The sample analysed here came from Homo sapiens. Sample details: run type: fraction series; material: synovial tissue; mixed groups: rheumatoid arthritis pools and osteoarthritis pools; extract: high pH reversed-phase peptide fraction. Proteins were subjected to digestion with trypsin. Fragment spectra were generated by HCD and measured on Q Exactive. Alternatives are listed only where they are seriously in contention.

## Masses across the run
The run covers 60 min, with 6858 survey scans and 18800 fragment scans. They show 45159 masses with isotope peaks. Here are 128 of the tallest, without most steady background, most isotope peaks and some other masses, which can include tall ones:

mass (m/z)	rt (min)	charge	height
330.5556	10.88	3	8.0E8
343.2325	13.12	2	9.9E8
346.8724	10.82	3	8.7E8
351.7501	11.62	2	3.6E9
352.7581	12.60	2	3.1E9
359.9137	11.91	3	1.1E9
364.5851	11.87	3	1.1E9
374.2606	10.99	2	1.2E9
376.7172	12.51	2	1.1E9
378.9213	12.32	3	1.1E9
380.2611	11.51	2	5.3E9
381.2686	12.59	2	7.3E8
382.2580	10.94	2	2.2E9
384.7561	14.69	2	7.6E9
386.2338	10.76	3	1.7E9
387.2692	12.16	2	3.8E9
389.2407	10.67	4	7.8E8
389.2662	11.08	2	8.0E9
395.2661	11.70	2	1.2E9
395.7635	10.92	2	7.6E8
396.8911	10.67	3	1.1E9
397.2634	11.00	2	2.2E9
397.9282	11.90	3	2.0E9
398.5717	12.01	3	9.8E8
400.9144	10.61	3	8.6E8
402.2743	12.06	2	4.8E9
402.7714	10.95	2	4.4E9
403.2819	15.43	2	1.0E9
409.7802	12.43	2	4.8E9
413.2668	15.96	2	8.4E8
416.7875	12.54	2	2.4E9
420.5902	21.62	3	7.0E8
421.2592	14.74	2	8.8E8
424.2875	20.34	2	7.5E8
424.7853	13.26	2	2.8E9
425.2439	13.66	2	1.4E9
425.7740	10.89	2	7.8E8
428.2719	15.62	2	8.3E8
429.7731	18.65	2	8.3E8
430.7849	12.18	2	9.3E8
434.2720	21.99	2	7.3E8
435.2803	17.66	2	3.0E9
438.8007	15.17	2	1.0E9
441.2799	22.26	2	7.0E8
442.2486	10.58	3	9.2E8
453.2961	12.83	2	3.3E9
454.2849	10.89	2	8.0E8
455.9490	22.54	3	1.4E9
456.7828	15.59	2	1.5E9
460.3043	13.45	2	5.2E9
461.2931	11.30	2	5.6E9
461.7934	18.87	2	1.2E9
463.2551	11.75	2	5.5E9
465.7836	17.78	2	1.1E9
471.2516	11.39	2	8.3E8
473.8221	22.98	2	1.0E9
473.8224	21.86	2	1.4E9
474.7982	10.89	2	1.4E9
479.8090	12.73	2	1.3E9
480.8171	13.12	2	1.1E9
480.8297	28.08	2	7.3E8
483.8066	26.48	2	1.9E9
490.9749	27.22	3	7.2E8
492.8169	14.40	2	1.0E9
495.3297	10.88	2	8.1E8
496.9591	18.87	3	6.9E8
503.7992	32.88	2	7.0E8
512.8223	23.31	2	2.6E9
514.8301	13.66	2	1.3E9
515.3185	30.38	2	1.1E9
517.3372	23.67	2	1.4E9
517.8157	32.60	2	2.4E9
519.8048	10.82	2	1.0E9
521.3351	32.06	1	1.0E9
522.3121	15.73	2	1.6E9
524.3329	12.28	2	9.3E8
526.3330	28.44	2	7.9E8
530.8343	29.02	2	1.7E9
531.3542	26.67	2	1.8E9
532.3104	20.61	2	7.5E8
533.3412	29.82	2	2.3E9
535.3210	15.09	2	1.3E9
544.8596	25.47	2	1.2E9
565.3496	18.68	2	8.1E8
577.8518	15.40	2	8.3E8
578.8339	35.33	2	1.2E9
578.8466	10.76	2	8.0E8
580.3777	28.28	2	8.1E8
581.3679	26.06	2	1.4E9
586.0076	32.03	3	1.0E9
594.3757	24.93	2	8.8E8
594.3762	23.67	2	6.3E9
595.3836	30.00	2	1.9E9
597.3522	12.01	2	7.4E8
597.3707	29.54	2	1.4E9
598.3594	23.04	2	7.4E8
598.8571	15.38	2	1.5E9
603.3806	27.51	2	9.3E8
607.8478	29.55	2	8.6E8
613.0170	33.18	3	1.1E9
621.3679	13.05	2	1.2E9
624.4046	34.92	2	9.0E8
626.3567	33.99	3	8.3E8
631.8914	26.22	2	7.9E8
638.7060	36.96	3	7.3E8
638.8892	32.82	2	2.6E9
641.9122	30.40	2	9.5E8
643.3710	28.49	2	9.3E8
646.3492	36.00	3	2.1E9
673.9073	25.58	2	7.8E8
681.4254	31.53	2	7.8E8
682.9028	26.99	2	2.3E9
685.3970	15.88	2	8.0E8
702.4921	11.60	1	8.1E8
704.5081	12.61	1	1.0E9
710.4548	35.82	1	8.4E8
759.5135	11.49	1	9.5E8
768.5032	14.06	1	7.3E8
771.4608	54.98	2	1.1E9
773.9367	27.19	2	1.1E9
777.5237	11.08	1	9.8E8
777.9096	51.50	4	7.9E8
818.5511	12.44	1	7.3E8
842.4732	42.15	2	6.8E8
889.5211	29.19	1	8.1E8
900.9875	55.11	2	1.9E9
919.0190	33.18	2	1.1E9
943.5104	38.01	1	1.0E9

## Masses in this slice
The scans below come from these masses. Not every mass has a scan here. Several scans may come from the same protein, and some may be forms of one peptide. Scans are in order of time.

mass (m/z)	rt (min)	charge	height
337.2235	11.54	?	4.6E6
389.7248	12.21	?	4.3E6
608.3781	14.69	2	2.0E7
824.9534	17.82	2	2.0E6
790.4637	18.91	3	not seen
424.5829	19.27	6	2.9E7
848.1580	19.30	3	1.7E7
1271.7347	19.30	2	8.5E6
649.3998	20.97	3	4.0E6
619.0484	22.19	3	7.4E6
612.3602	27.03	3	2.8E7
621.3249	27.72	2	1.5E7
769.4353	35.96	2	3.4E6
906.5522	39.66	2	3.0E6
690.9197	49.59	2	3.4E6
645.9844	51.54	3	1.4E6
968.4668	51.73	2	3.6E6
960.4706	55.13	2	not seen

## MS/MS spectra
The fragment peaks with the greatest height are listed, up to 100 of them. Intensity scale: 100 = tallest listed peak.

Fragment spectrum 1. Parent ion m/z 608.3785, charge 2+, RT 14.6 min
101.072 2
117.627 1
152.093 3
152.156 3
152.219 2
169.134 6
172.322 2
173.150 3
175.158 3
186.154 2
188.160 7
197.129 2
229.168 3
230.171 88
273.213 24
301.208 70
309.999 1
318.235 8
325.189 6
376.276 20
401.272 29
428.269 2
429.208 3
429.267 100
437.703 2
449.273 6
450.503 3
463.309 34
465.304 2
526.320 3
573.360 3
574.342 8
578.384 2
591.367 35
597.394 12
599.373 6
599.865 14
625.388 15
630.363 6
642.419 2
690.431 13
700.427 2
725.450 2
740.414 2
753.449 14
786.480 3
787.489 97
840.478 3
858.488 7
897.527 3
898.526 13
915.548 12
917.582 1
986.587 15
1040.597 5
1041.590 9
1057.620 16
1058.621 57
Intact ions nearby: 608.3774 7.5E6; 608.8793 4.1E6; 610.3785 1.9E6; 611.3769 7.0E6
Possible sequences:
1. (tmt)-AQPVQSK(tmt) | secure
Annotated peaks: 101.07 -> imm(Q); 169.13 -> internal PV-CO; 197.13 -> internal PV; 230.17 -> intact tag; 273.21 -> a1; 301.21 -> b1; 325.19 -> internal QPV; 376.28 -> y1; 401.27 -> a2; 429.27 -> b2; 449.27 -> y6-H2O^2; 463.31 -> y2; 526.32 -> b3; 573.36 -> y3-H2O; 574.34 -> y3-NH3; 591.37 -> y3; 597.39 -> a4; 599.37 -> precursor-H2O^2; 599.87 -> precursor-NH3^2; 625.39 -> b4; 690.43 -> y4; 725.45 -> a5; 753.45 -> b5; 787.49 -> y5; 840.48 -> b6; 898.53 -> y6-NH3; 915.55 -> y6

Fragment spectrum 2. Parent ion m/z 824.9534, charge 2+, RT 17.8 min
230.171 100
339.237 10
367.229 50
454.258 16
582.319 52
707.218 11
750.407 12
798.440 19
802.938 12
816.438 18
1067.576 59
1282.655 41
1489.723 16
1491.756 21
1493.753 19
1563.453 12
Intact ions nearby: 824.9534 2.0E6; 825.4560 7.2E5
Possible sequences:
1. (tmt)-HSQPATPTPLQSR | probable
Annotated peaks: 339.24 -> a1; 367.23 -> b1; 454.26 -> b2; 582.32 -> b3; 750.41 -> b5; 798.44 -> y7; 816.44 -> precursor-NH3^2; 1067.58 -> y10; 1282.66 -> y12

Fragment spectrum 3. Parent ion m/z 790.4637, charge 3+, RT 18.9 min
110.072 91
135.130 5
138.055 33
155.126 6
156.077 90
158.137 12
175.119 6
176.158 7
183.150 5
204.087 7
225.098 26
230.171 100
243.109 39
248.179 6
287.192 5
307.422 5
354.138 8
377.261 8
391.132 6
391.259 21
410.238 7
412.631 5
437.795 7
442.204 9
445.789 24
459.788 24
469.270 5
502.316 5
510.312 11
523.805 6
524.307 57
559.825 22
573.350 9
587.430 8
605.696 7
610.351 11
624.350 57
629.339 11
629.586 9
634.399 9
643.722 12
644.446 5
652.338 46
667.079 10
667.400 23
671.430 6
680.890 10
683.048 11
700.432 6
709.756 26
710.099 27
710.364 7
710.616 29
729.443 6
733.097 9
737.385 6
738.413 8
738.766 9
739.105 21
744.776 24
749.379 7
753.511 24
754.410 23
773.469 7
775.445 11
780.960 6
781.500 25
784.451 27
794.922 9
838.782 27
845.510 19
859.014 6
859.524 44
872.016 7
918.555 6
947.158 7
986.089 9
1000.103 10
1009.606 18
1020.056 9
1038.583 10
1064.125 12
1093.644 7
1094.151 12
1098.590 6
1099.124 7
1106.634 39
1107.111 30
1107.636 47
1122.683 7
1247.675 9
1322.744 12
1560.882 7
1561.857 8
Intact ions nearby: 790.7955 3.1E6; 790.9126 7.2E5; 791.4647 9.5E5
Possible sequences:
1. (tmt)-K(tmt)GHHEAEIK(tmt)PLAQSH | favoured
2. (tmt)-K(tmt)GHHEAELK(tmt)PLAQSH | outside chance
Leucine and isoleucine cannot be told apart here.
Annotated peaks for the first candidate: 110.07 -> imm(H); 156.08 -> y1; 225.10 -> y2-H2O; 230.17 -> intact tag; 243.11 -> y2; 354.14 -> y3-NH3; 391.26 -> b3^2; 410.24 -> internal PLAQ; 442.20 -> y4; 459.79 -> b4^2; 524.31 -> b5^2; 559.83 -> b6^2; 587.43 -> b1; 624.35 -> b7^2; 644.45 -> b2; 652.34 -> y6; 671.43 -> internal AEIK(tmt); 680.89 -> b8^2; 753.51 -> a3; 781.50 -> b3; 784.45 -> precursor-H2O^3; 794.92 -> y12^2; 859.52 -> b9^2; 918.56 -> b4; 1000.10 -> b12^2; 1009.61 -> y7; 1064.13 -> b13^2; 1099.12 -> b14-NH3^2; 1107.64 -> b14^2; 1122.68 -> y8; 1247.68 -> b7; 1322.74 -> y10

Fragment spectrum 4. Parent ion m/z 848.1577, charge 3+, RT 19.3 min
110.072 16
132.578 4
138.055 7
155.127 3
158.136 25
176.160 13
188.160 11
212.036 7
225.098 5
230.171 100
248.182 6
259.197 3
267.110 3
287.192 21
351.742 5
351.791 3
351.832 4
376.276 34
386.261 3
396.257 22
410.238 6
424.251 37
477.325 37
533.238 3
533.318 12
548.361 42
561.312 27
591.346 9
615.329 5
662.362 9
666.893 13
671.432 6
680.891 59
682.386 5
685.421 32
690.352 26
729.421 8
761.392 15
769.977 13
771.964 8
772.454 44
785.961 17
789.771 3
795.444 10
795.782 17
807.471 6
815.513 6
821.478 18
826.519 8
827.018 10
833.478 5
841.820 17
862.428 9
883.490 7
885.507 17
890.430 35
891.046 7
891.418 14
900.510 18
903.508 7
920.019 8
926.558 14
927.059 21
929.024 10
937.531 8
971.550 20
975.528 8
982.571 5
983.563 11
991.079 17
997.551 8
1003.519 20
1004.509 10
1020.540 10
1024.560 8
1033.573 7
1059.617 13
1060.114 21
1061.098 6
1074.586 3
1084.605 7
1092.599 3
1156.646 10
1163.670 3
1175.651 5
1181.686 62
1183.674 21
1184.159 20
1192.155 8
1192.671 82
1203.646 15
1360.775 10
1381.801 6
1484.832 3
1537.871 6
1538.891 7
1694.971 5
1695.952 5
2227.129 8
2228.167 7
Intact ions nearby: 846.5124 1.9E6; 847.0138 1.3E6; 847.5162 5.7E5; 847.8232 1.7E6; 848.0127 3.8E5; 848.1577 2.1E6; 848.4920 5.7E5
Possible sequences:
1. (tmt)-GHHEAEIK(tmt)PLAQSHATK(tmt) with an M+1 precursor | favoured
2. (tmt)-GHHEAELK(tmt)PLAQSHATK(tmt) with an M+1 precursor | outside chance
Leucine and isoleucine cannot be told apart here.
Annotated peaks for the first candidate: 110.07 -> imm(H); 225.10 -> internal SH; 230.17 -> intact tag; 259.20 -> a1; 267.11 -> internal HE; 287.19 -> b1; 376.28 -> y1; 396.26 -> a2; 410.24 -> internal PLAQ; 424.25 -> b2; 477.33 -> y2; 533.32 -> a3; 548.36 -> y3; 561.31 -> b3; 591.35 -> y9^2; 662.36 -> a4; 671.43 -> internal AEIK(tmt); 680.89 -> b8^2; 685.42 -> y4; 690.35 -> b4; 729.42 -> b9^2; 761.39 -> b5; 769.98 -> y10^2; 772.45 -> y5; 785.96 -> b10^2; 821.48 -> b11^2; 826.52 -> y11^2; 827.02 -> y11^2 iso1; 841.82 -> precursor-H2O^3; 883.49 -> y6-NH3; 885.51 -> b12^2; 890.43 -> b6; 891.05 -> y12^2; 900.51 -> y6; 920.02 -> b13-H2O^2; 926.56 -> y13^2; 927.06 -> y13^2 iso1; 929.02 -> b13^2; 971.55 -> y7; 975.53 -> a7; 982.57 -> y14-NH3^2; 991.08 -> y14^2; 997.55 -> b14^2; 1003.52 -> b7; 1024.56 -> b15-NH3^2; 1059.62 -> y15^2; 1060.11 -> y15^2 iso1; 1074.59 -> b16-H2O^2; 1163.67 -> y9-H2O; 1181.69 -> y9; 1360.78 -> b8

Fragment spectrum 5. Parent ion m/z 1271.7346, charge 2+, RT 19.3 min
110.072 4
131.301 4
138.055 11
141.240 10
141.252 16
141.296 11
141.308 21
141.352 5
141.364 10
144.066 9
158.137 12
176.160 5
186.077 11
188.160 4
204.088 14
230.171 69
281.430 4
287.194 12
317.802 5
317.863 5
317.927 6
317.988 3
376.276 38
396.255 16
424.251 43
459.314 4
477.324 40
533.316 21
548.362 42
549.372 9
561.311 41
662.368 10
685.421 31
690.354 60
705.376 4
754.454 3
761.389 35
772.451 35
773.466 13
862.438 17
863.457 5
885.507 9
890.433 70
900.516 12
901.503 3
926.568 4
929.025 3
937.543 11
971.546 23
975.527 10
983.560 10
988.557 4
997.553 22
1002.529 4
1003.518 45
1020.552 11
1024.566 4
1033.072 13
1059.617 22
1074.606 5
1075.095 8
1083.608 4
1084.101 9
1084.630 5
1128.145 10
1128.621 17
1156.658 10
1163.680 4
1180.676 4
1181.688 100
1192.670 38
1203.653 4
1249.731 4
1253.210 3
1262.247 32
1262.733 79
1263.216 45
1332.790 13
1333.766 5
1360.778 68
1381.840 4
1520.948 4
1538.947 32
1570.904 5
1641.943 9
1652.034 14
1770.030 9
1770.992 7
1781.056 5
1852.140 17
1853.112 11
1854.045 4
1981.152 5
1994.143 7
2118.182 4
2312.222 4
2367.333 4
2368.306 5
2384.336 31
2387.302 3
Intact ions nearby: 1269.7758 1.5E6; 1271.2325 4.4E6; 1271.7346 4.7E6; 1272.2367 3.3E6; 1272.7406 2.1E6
Possible sequences:
1. (tmt)-GHHEAEIK(tmt)PLAQSHATK(tmt) with an M+1 precursor | favoured
2. (tmt)-GHHEAELK(tmt)PLAQSHATK(tmt) with an M+1 precursor | outside chance
Leucine and isoleucine cannot be told apart here.
Annotated peaks for the first candidate: 110.07 -> imm(H); 230.17 -> intact tag; 287.19 -> b1; 376.28 -> y1; 396.26 -> a2; 424.25 -> b2; 459.31 -> y2-H2O; 477.32 -> y2; 533.32 -> a3; 548.36 -> y3; 561.31 -> b3; 685.42 -> y4; 690.35 -> b4; 761.39 -> b5; 772.45 -> y5; 862.44 -> a6; 885.51 -> b12^2; 890.43 -> b6; 900.52 -> y6; 926.57 -> y13^2; 929.03 -> b13^2; 971.55 -> y7; 975.53 -> a7; 988.56 -> b14-H2O^2; 997.55 -> b14^2; 1003.52 -> b7; 1024.57 -> b15-NH3^2; 1033.07 -> b15^2; 1059.62 -> y15^2; 1074.61 -> b16-H2O^2; 1075.10 -> b16-NH3^2; 1083.61 -> b16^2; 1084.10 -> b16^2 iso1; 1084.63 -> y8; 1128.15 -> y16^2; 1163.68 -> y9-H2O; 1181.69 -> y9; 1262.73 -> precursor-NH3^2; 1332.79 -> a8; 1360.78 -> b8; 1520.95 -> y10-H2O; 1538.95 -> y10; 1570.90 -> b10; 1641.94 -> b11; 1652.03 -> y11; 1770.03 -> b12; 1781.06 -> y12; 1981.15 -> y14

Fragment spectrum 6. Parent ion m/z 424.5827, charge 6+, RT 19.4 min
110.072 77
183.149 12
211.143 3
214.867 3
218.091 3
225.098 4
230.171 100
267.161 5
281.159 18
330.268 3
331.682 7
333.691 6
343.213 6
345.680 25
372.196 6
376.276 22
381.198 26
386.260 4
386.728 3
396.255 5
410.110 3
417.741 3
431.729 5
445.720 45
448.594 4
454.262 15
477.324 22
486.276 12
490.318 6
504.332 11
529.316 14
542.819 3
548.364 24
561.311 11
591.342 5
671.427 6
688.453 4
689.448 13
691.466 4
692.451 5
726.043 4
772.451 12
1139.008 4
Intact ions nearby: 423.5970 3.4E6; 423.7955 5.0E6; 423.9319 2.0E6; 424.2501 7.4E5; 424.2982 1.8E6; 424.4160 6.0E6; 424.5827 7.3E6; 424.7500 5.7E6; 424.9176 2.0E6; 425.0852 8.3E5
Possible sequences:
1. (tmt)-GHHEAEIK(tmt)PLAQSHATK(tmt) with an M+1 precursor | favoured
2. (tmt)-GHHEAELK(tmt)PLAQSHATK(tmt) with an M+1 precursor | outside chance
Leucine and isoleucine cannot be told apart here.
Annotated peaks for the first candidate: 110.07 -> imm(H); 183.15 -> internal PL-CO; 211.14 -> internal PL; 225.10 -> internal SH; 230.17 -> intact tag; 281.16 -> b3^2; 343.21 -> y4^2; 345.68 -> b4^2; 372.20 -> b5-H2O^2; 376.28 -> y1; 381.20 -> b5^2; 386.73 -> y5^2; 396.26 -> a2; 445.72 -> b6^2; 454.26 -> b8^3; 477.32 -> y2; 486.28 -> y7^2; 542.82 -> y8^2; 548.36 -> y3; 561.31 -> b3; 591.34 -> y9^2; 671.43 -> internal AEIK(tmt); 772.45 -> y5

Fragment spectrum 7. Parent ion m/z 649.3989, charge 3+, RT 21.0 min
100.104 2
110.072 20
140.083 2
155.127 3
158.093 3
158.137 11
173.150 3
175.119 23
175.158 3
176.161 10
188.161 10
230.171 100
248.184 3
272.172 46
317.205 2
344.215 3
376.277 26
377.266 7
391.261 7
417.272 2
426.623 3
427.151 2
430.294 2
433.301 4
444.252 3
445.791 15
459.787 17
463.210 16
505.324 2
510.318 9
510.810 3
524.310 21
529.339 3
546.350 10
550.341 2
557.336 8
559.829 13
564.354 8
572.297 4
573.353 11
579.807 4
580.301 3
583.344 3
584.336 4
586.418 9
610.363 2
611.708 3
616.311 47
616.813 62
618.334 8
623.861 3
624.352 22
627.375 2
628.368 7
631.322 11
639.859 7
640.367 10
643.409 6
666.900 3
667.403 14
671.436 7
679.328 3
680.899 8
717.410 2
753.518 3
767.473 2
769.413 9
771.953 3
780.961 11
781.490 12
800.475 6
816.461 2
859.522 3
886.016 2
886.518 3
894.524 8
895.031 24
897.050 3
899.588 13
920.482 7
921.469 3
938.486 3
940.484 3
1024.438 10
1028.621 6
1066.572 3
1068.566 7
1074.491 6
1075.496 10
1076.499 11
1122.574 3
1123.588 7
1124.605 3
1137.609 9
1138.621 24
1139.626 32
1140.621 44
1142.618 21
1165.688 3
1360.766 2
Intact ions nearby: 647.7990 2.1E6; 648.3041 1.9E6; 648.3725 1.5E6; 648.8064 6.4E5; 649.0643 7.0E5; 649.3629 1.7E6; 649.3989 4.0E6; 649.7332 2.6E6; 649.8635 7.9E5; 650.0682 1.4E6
Possible sequences:
1. (tmt)-K(tmt)GHHEAEIK(tmt)PL | uncertain
2. (tmt)-K(tmt)GHHEAELK(tmt)PL | outside chance
Leucine and isoleucine cannot be told apart here.
Annotated peaks for the first candidate: 110.07 -> imm(H); 230.17 -> intact tag; 391.26 -> b3^2; 459.79 -> b4^2; 524.31 -> b5^2; 559.83 -> b6^2; 583.34 -> y8^2; 586.42 -> y3; 624.35 -> b7^2; 680.90 -> b8^2; 753.52 -> a3; 859.52 -> b9^2; 899.59 -> y6; 1028.62 -> y7; 1165.69 -> y8; 1360.77 -> b8

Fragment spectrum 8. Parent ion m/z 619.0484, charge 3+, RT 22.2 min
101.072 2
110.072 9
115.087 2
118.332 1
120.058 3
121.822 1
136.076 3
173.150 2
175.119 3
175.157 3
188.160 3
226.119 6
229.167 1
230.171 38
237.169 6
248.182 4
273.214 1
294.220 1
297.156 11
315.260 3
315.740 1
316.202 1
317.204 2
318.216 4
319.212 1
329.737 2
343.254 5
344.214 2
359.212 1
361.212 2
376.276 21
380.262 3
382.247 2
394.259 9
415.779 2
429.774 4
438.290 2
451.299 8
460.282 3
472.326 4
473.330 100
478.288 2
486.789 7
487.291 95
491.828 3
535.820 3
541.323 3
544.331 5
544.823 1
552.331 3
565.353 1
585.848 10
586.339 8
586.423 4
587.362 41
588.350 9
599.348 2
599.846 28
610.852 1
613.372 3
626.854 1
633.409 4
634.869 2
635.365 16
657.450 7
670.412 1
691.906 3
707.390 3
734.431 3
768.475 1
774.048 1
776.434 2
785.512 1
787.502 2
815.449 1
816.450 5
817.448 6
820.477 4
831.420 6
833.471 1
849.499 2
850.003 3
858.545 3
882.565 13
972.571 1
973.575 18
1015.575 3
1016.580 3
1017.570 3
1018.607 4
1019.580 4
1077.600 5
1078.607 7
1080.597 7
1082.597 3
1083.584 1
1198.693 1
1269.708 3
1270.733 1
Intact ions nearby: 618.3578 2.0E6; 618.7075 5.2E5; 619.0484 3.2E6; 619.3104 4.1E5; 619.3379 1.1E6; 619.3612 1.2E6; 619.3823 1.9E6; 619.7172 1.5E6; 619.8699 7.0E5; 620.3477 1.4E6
Possible sequences:
1. (tmt)-K(tmt)AEADPQAIPK(tmt) | secure
Annotated peaks: 101.07 -> imm(Q); 226.12 -> internal PQ; 230.17 -> intact tag; 237.17 -> y2^2; 294.22 -> b1^2; 297.16 -> internal PQA; 329.74 -> b2^2; 376.28 -> y1; 394.26 -> b3^2; 429.77 -> b4^2; 473.33 -> y2; 478.29 -> b5-H2O^2; 487.29 -> b5^2; 535.82 -> b6^2; 586.42 -> y3; 599.35 -> y9^2; 599.85 -> b7^2; 613.37 -> precursor-NH3^3; 626.85 -> b8-NH3^2; 635.37 -> b8^2; 657.45 -> y4; 691.91 -> b9^2; 768.48 -> y5-NH3; 785.51 -> y5; 787.50 -> b3; 858.55 -> b4; 882.57 -> y6; 973.58 -> b5; 1198.69 -> b7; 1269.71 -> b8

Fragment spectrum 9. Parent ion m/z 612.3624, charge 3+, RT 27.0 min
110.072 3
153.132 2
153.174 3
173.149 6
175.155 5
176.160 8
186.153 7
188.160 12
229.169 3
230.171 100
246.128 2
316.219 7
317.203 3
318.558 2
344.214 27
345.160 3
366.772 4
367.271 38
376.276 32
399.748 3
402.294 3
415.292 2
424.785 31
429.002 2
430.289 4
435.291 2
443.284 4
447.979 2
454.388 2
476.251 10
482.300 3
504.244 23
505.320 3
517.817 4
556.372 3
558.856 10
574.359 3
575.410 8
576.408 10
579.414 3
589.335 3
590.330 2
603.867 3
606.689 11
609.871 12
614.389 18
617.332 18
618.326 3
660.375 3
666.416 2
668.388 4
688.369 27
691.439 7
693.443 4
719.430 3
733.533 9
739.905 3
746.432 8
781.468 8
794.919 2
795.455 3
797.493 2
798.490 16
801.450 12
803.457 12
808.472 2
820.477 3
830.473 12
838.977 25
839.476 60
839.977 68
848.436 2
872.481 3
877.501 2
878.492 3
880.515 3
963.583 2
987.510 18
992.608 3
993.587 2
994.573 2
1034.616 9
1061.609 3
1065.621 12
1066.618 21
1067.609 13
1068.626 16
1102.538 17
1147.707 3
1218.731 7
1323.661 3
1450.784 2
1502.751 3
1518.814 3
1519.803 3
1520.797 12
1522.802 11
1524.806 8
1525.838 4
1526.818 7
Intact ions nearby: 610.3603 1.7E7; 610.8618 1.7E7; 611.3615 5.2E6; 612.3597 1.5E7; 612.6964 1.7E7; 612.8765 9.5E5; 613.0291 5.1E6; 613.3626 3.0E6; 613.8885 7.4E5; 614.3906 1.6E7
Possible sequences:
1. (tmt)-NC(cam)LALADDK(tmt)K(tmt) | secure
Annotated peaks: 230.17 -> intact tag; 316.22 -> a1; 344.21 -> b1; 345.16 -> internal C(cam)LA; 367.27 -> y2^2; 376.28 -> y1; 424.79 -> y3^2; 476.25 -> a2; 482.30 -> y4^2; 504.24 -> b2; 517.82 -> y5^2; 574.36 -> y6^2; 589.34 -> a3; 606.69 -> precursor-NH3^3; 609.87 -> y7^2; 617.33 -> b3; 666.42 -> y8^2; 688.37 -> b4; 733.53 -> y2; 746.43 -> y9^2; 801.45 -> b5; 872.48 -> b6; 963.58 -> y4; 987.51 -> b7; 1034.62 -> y5; 1102.54 -> b8; 1147.71 -> y6; 1218.73 -> y7

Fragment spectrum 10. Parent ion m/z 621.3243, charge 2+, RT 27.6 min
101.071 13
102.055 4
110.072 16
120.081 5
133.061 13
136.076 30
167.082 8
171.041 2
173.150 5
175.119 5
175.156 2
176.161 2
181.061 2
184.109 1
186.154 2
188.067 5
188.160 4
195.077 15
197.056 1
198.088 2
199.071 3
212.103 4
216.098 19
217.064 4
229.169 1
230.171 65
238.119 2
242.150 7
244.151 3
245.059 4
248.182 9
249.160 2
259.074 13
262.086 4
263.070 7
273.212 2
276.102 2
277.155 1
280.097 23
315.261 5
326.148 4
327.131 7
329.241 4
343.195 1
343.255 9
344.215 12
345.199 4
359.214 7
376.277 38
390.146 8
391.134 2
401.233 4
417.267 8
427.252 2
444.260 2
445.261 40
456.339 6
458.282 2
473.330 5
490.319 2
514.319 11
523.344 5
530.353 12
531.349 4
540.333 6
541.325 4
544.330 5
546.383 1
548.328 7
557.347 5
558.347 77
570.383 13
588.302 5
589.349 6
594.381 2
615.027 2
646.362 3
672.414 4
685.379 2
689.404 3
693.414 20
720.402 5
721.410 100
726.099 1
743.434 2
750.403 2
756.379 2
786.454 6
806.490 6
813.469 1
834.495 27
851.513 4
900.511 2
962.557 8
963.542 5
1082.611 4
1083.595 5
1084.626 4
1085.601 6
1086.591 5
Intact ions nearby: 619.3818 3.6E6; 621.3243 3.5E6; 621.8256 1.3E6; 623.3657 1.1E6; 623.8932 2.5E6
Possible sequences:
1. (tmt)-NTLYLQM(ox)N | secure
Annotated peaks: 101.07 -> imm(Q); 133.06 -> y1; 136.08 -> imm(Y); 216.10 -> y2-CH4SO; 230.17 -> intact tag; 242.15 -> internal LQ; 249.16 -> internal LY-CO; 262.09 -> y2-H2O; 263.07 -> y2-NH3; 276.10 -> internal QM(ox); 277.16 -> internal LY; 280.10 -> y2; 344.22 -> b1; 390.15 -> y3-H2O; 417.27 -> a2; 427.25 -> b2-H2O; 445.26 -> b2; 530.35 -> a3; 540.33 -> b3-H2O; 541.33 -> b3-NH3; 558.35 -> b3; 693.41 -> a4; 721.41 -> b4; 834.50 -> b5; 962.56 -> b6

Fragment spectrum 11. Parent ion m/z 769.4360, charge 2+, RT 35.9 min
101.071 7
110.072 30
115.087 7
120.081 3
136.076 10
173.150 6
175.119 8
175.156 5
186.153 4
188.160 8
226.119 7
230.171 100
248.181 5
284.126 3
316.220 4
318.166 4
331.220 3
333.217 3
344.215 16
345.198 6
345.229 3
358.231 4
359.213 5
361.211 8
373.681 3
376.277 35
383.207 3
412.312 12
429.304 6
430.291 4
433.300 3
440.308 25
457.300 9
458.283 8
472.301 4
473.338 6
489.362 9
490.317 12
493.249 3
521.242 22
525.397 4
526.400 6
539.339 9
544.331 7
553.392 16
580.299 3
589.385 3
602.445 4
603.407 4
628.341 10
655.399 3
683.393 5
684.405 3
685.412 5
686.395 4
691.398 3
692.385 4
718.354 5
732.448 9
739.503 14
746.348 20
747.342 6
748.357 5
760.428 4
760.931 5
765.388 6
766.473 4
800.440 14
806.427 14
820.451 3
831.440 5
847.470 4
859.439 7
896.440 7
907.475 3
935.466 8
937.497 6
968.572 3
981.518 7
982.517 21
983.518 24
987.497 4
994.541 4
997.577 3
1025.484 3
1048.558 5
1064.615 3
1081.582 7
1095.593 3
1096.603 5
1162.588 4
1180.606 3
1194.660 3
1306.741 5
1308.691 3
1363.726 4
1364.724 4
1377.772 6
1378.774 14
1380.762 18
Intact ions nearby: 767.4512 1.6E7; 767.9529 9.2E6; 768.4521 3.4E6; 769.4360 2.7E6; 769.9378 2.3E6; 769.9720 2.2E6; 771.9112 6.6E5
Possible sequences:
1. (tmt)-NLSFDEINK(tmt) | secure
Annotated peaks: 120.08 -> imm(F); 230.17 -> intact tag; 316.22 -> a1; 344.22 -> b1; 376.28 -> y1; 429.30 -> a2; 457.30 -> b2; 490.32 -> y2; 544.33 -> b3; 603.41 -> y3; 691.40 -> b4; 732.45 -> y4; 760.43 -> precursor-H2O^2; 760.93 -> precursor-NH3^2; 806.43 -> b5; 847.47 -> y5; 907.48 -> a6; 935.47 -> b6; 994.54 -> y6; 1048.56 -> b7; 1081.58 -> y7; 1162.59 -> b8; 1194.66 -> y8

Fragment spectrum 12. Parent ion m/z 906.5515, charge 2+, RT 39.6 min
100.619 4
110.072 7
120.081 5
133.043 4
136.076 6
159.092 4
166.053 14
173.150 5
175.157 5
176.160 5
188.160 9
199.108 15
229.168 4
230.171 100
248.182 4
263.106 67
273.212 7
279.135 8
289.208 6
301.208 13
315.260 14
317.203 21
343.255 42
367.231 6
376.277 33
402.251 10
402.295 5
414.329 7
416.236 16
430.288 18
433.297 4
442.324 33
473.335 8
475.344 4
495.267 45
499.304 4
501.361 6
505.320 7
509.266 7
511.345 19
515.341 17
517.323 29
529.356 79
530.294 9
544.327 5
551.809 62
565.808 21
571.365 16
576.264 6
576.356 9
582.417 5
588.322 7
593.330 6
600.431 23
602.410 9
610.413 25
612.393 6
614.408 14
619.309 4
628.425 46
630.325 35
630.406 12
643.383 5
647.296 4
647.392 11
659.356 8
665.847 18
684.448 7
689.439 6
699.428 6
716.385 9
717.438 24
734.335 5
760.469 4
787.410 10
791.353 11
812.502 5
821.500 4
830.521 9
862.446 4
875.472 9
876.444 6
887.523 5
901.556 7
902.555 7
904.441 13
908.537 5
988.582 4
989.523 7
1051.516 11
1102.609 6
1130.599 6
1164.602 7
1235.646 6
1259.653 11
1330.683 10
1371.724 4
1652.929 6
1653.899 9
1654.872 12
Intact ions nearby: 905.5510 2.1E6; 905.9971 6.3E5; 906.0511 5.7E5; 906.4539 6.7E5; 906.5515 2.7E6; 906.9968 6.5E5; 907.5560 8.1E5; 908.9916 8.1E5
Possible sequences: unknown

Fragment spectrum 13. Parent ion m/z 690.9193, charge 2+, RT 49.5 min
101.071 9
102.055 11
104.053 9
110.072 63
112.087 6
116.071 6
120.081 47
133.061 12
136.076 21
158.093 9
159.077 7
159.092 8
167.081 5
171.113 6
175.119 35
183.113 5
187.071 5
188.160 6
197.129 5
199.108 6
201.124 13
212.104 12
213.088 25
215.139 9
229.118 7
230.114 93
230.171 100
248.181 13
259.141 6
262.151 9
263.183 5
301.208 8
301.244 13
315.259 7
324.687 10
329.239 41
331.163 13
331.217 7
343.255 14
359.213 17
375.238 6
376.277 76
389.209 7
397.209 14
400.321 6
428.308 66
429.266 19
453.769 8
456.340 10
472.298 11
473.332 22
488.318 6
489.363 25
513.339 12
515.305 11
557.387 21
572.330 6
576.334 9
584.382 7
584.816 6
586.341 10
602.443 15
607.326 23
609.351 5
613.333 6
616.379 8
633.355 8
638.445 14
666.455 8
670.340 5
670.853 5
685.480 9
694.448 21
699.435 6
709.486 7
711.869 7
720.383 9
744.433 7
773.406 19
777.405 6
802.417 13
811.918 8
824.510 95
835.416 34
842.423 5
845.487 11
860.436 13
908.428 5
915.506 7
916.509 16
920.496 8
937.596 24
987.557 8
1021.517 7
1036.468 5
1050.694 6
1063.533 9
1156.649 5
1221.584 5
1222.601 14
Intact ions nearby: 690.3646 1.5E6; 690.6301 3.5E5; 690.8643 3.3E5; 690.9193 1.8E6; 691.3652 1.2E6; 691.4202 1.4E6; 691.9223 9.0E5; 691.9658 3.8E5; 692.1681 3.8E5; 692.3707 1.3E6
Possible sequences:
1. (tmt)-VVPLADIITPN | secure
Annotated peaks: 133.06 -> y1; 212.10 -> y2-H2O; 213.09 -> y2-NH3; 230.11 -> y2; 230.17 -> intact tag; 301.24 -> a1; 329.24 -> b1; 331.16 -> y3; 397.21 -> internal PLAD; 428.31 -> b2; 638.45 -> b4; 709.49 -> b5; 824.51 -> b6; 937.60 -> b7

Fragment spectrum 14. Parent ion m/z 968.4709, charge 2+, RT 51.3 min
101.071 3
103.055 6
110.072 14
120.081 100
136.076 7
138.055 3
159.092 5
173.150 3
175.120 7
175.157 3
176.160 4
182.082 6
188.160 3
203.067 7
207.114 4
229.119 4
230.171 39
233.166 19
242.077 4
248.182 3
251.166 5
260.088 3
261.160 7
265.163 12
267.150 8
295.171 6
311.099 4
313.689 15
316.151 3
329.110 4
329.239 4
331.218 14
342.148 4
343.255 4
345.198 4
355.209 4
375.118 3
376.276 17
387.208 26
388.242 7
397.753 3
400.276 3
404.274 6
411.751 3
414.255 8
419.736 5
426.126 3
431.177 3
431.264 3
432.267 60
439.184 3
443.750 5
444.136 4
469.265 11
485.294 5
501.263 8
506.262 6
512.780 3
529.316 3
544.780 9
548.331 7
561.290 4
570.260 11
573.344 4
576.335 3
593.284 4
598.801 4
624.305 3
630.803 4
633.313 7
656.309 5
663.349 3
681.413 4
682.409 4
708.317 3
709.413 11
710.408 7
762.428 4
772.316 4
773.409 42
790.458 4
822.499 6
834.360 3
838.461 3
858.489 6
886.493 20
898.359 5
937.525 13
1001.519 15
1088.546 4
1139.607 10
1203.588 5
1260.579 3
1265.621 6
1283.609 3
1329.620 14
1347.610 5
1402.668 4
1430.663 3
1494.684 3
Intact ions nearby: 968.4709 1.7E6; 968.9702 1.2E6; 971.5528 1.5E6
Possible sequences:
1. (tmt)-TTPPM(ox)LDSDGSFFLY | probable
2. (tmt)-TTPP(ox)MLDSDGSFFLY | outside chance
The doubt is over which residue is modified.
Annotated peaks for the first candidate: 120.08 -> imm(F); 136.08 -> imm(Y); 182.08 -> y1; 230.17 -> intact tag; 242.08 -> internal SDG-H2O; 260.09 -> internal SDG; 316.15 -> internal LDS; 331.22 -> b1; 342.15 -> internal PPM(ox); 375.12 -> internal DSDG; 404.27 -> a2; 414.26 -> b2-H2O; 431.18 -> internal LDSD; 432.27 -> b2; 529.32 -> b3; 570.26 -> internal PPM(ox)LD; 709.41 -> b5-CH4SO; 773.41 -> b5; 822.50 -> b6-CH4SO; 886.49 -> b6; 937.53 -> b7-CH4SO; 1001.52 -> b7; 1088.55 -> b8; 1203.59 -> b9; 1260.58 -> b10; 1329.62 -> b11-H2O; 1347.61 -> b11; 1494.68 -> b12

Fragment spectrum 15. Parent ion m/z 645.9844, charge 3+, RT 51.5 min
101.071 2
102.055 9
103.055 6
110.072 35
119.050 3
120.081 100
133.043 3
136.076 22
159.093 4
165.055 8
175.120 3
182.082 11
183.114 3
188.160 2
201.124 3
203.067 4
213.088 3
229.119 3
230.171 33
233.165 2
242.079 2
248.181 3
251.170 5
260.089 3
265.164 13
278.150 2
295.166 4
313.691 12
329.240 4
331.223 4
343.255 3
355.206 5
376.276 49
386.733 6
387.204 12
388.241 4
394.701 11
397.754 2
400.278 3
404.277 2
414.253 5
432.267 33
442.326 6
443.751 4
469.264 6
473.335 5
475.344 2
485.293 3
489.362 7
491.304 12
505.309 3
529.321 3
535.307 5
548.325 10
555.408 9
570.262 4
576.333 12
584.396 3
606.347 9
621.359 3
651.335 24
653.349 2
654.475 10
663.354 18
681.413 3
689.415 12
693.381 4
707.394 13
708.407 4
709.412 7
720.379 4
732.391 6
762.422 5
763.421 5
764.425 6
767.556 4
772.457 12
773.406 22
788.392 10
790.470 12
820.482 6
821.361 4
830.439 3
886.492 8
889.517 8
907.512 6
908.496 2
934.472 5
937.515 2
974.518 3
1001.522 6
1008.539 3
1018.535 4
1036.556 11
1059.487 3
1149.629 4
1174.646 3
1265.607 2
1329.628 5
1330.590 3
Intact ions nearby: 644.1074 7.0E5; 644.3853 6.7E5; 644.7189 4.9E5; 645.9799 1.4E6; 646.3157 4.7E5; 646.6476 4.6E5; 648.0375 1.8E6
The same neutral mass as scan 14, at another charge and at about the same time. Recurring here: that scan's b2, b3, b5, b6, b7 and y1.
Possible sequences:
1. (tmt)-TTPPM(ox)LDSDGSFFLY | probable
Annotated peaks: 120.08 -> imm(F); 136.08 -> imm(Y); 182.08 -> y1; 230.17 -> intact tag; 242.08 -> internal SDG-H2O; 260.09 -> internal SDG; 295.17 -> y2; 414.25 -> b2-H2O; 432.27 -> b2; 529.32 -> b3; 570.26 -> internal PPM(ox)LD; 709.41 -> b5-CH4SO; 773.41 -> b5; 886.49 -> b6; 1001.52 -> b7; 1329.63 -> b11-H2O

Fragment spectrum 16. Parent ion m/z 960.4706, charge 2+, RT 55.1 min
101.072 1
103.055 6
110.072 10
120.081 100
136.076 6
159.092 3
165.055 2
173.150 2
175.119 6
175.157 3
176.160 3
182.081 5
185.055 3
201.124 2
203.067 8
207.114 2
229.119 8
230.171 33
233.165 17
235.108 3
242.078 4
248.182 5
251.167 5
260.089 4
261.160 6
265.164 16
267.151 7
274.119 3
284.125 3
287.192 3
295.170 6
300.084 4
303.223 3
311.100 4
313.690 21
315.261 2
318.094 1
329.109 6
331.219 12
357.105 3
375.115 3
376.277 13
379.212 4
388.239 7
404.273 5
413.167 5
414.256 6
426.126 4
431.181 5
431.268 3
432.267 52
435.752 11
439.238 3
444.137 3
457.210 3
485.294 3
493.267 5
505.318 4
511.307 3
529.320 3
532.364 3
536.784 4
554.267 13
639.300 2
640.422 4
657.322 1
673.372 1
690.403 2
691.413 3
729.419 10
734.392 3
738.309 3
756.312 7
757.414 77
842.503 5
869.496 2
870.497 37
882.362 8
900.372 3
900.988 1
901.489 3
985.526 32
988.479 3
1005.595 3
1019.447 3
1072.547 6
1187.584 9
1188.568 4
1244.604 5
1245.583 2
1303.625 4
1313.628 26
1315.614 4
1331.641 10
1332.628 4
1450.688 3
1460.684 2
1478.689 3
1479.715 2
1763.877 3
Relative to scan 14, the neutral mass is about 16.00 Da lighter. Shared peaks include that scan's b1, b2, b3 and y1. Shifted by that mass: scan 14's b5 to 757.41, b6 to 870.50, b7 to 985.53, b8 to 1072.55, b9 to 1187.58.
Possible sequences:
1. (tmt)-TTPPMLDSDGSFFLY | secure
Annotated peaks: 120.08 -> imm(F); 136.08 -> imm(Y); 182.08 -> y1; 185.06 -> internal DS-H2O; 201.12 -> internal LD-CO; 203.07 -> internal DS; 207.11 -> internal SF-CO; 229.12 -> internal LD; 230.17 -> intact tag; 233.17 -> internal FL-CO; 235.11 -> internal SF; 242.08 -> internal SDG-H2O; 260.09 -> internal SDG; 261.16 -> internal FL; 300.08 -> internal DSD-H2O; 303.22 -> a1; 318.09 -> internal DSD; 331.22 -> b1; 375.12 -> internal DSDG; 404.27 -> a2; 414.26 -> b2-H2O; 431.18 -> internal LDSD; 432.27 -> b2; 439.24 -> internal PPML; 457.21 -> internal PMLD; 511.31 -> b3-H2O; 529.32 -> b3; 554.27 -> internal PPMLD; 729.42 -> a5; 757.41 -> b5; 842.50 -> a6; 870.50 -> b6; 985.53 -> b7; 1072.55 -> b8; 1187.58 -> b9; 1244.60 -> b10; 1313.63 -> b11-H2O; 1331.64 -> b11; 1460.68 -> b12-H2O

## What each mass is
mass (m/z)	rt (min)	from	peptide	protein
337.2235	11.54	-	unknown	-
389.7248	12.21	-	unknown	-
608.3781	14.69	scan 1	(tmt)-AQPVQSK(tmt)	PDLIM7
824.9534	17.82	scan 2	(tmt)-HSQPATPTPLQSR	PDLIM7
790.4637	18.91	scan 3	(tmt)-K(tmt)GHHEAEIK(tmt)PLAQSH (I or L uncertain)	MB
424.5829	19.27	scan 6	(tmt)-GHHEAEIK(tmt)PLAQSHATK(tmt) with an M+1 precursor (I or L uncertain)	MB
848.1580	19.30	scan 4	(tmt)-GHHEAEIK(tmt)PLAQSHATK(tmt) with an M+1 precursor (I or L uncertain)	MB
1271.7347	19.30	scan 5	(tmt)-GHHEAEIK(tmt)PLAQSHATK(tmt) with an M+1 precursor (I or L uncertain)	MB
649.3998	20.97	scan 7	(tmt)-K(tmt)GHHEAEIK(tmt)PL (only a guess)	MB, if the peptide is right
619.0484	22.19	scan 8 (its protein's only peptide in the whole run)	(tmt)-K(tmt)AEADPQAIPK(tmt)	MECP2 (rests on one peptide)
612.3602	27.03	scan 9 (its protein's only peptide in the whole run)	(tmt)-NC(cam)LALADDK(tmt)K(tmt)	MACROH2A1 (rests on one peptide)
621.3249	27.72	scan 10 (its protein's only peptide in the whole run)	(tmt)-NTLYLQM(ox)N	IGHV3-30-5 (or a close relative) (rests on one peptide)
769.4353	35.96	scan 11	(tmt)-NLSFDEINK(tmt)	ADH5
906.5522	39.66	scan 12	unknown	-
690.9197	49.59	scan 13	(tmt)-VVPLADIITPN	PDXK
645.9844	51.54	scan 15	(tmt)-TTPPM(ox)LDSDGSFFLY	IGHG2 (or a close relative)
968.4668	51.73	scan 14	(tmt)-TTPPM(ox)LDSDGSFFLY (site uncertain)	IGHG2 (or a close relative)
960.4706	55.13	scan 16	(tmt)-TTPPMLDSDGSFFLY	IGHG2 (or a close relative)

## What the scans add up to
- Scans 1 and 2: 2 peptides of PDZ and LIM domain protein 7 (PDLIM7, Q9NR12). These scans cover residues 84-90 and 246-258 of its 457 residues.
- Scans 3, 4, 5 and 6: 2 peptides of Myoglobin (MB, P02144). These scans cover residues 80-97 of its 154 residues. Scan 7 may belong here too.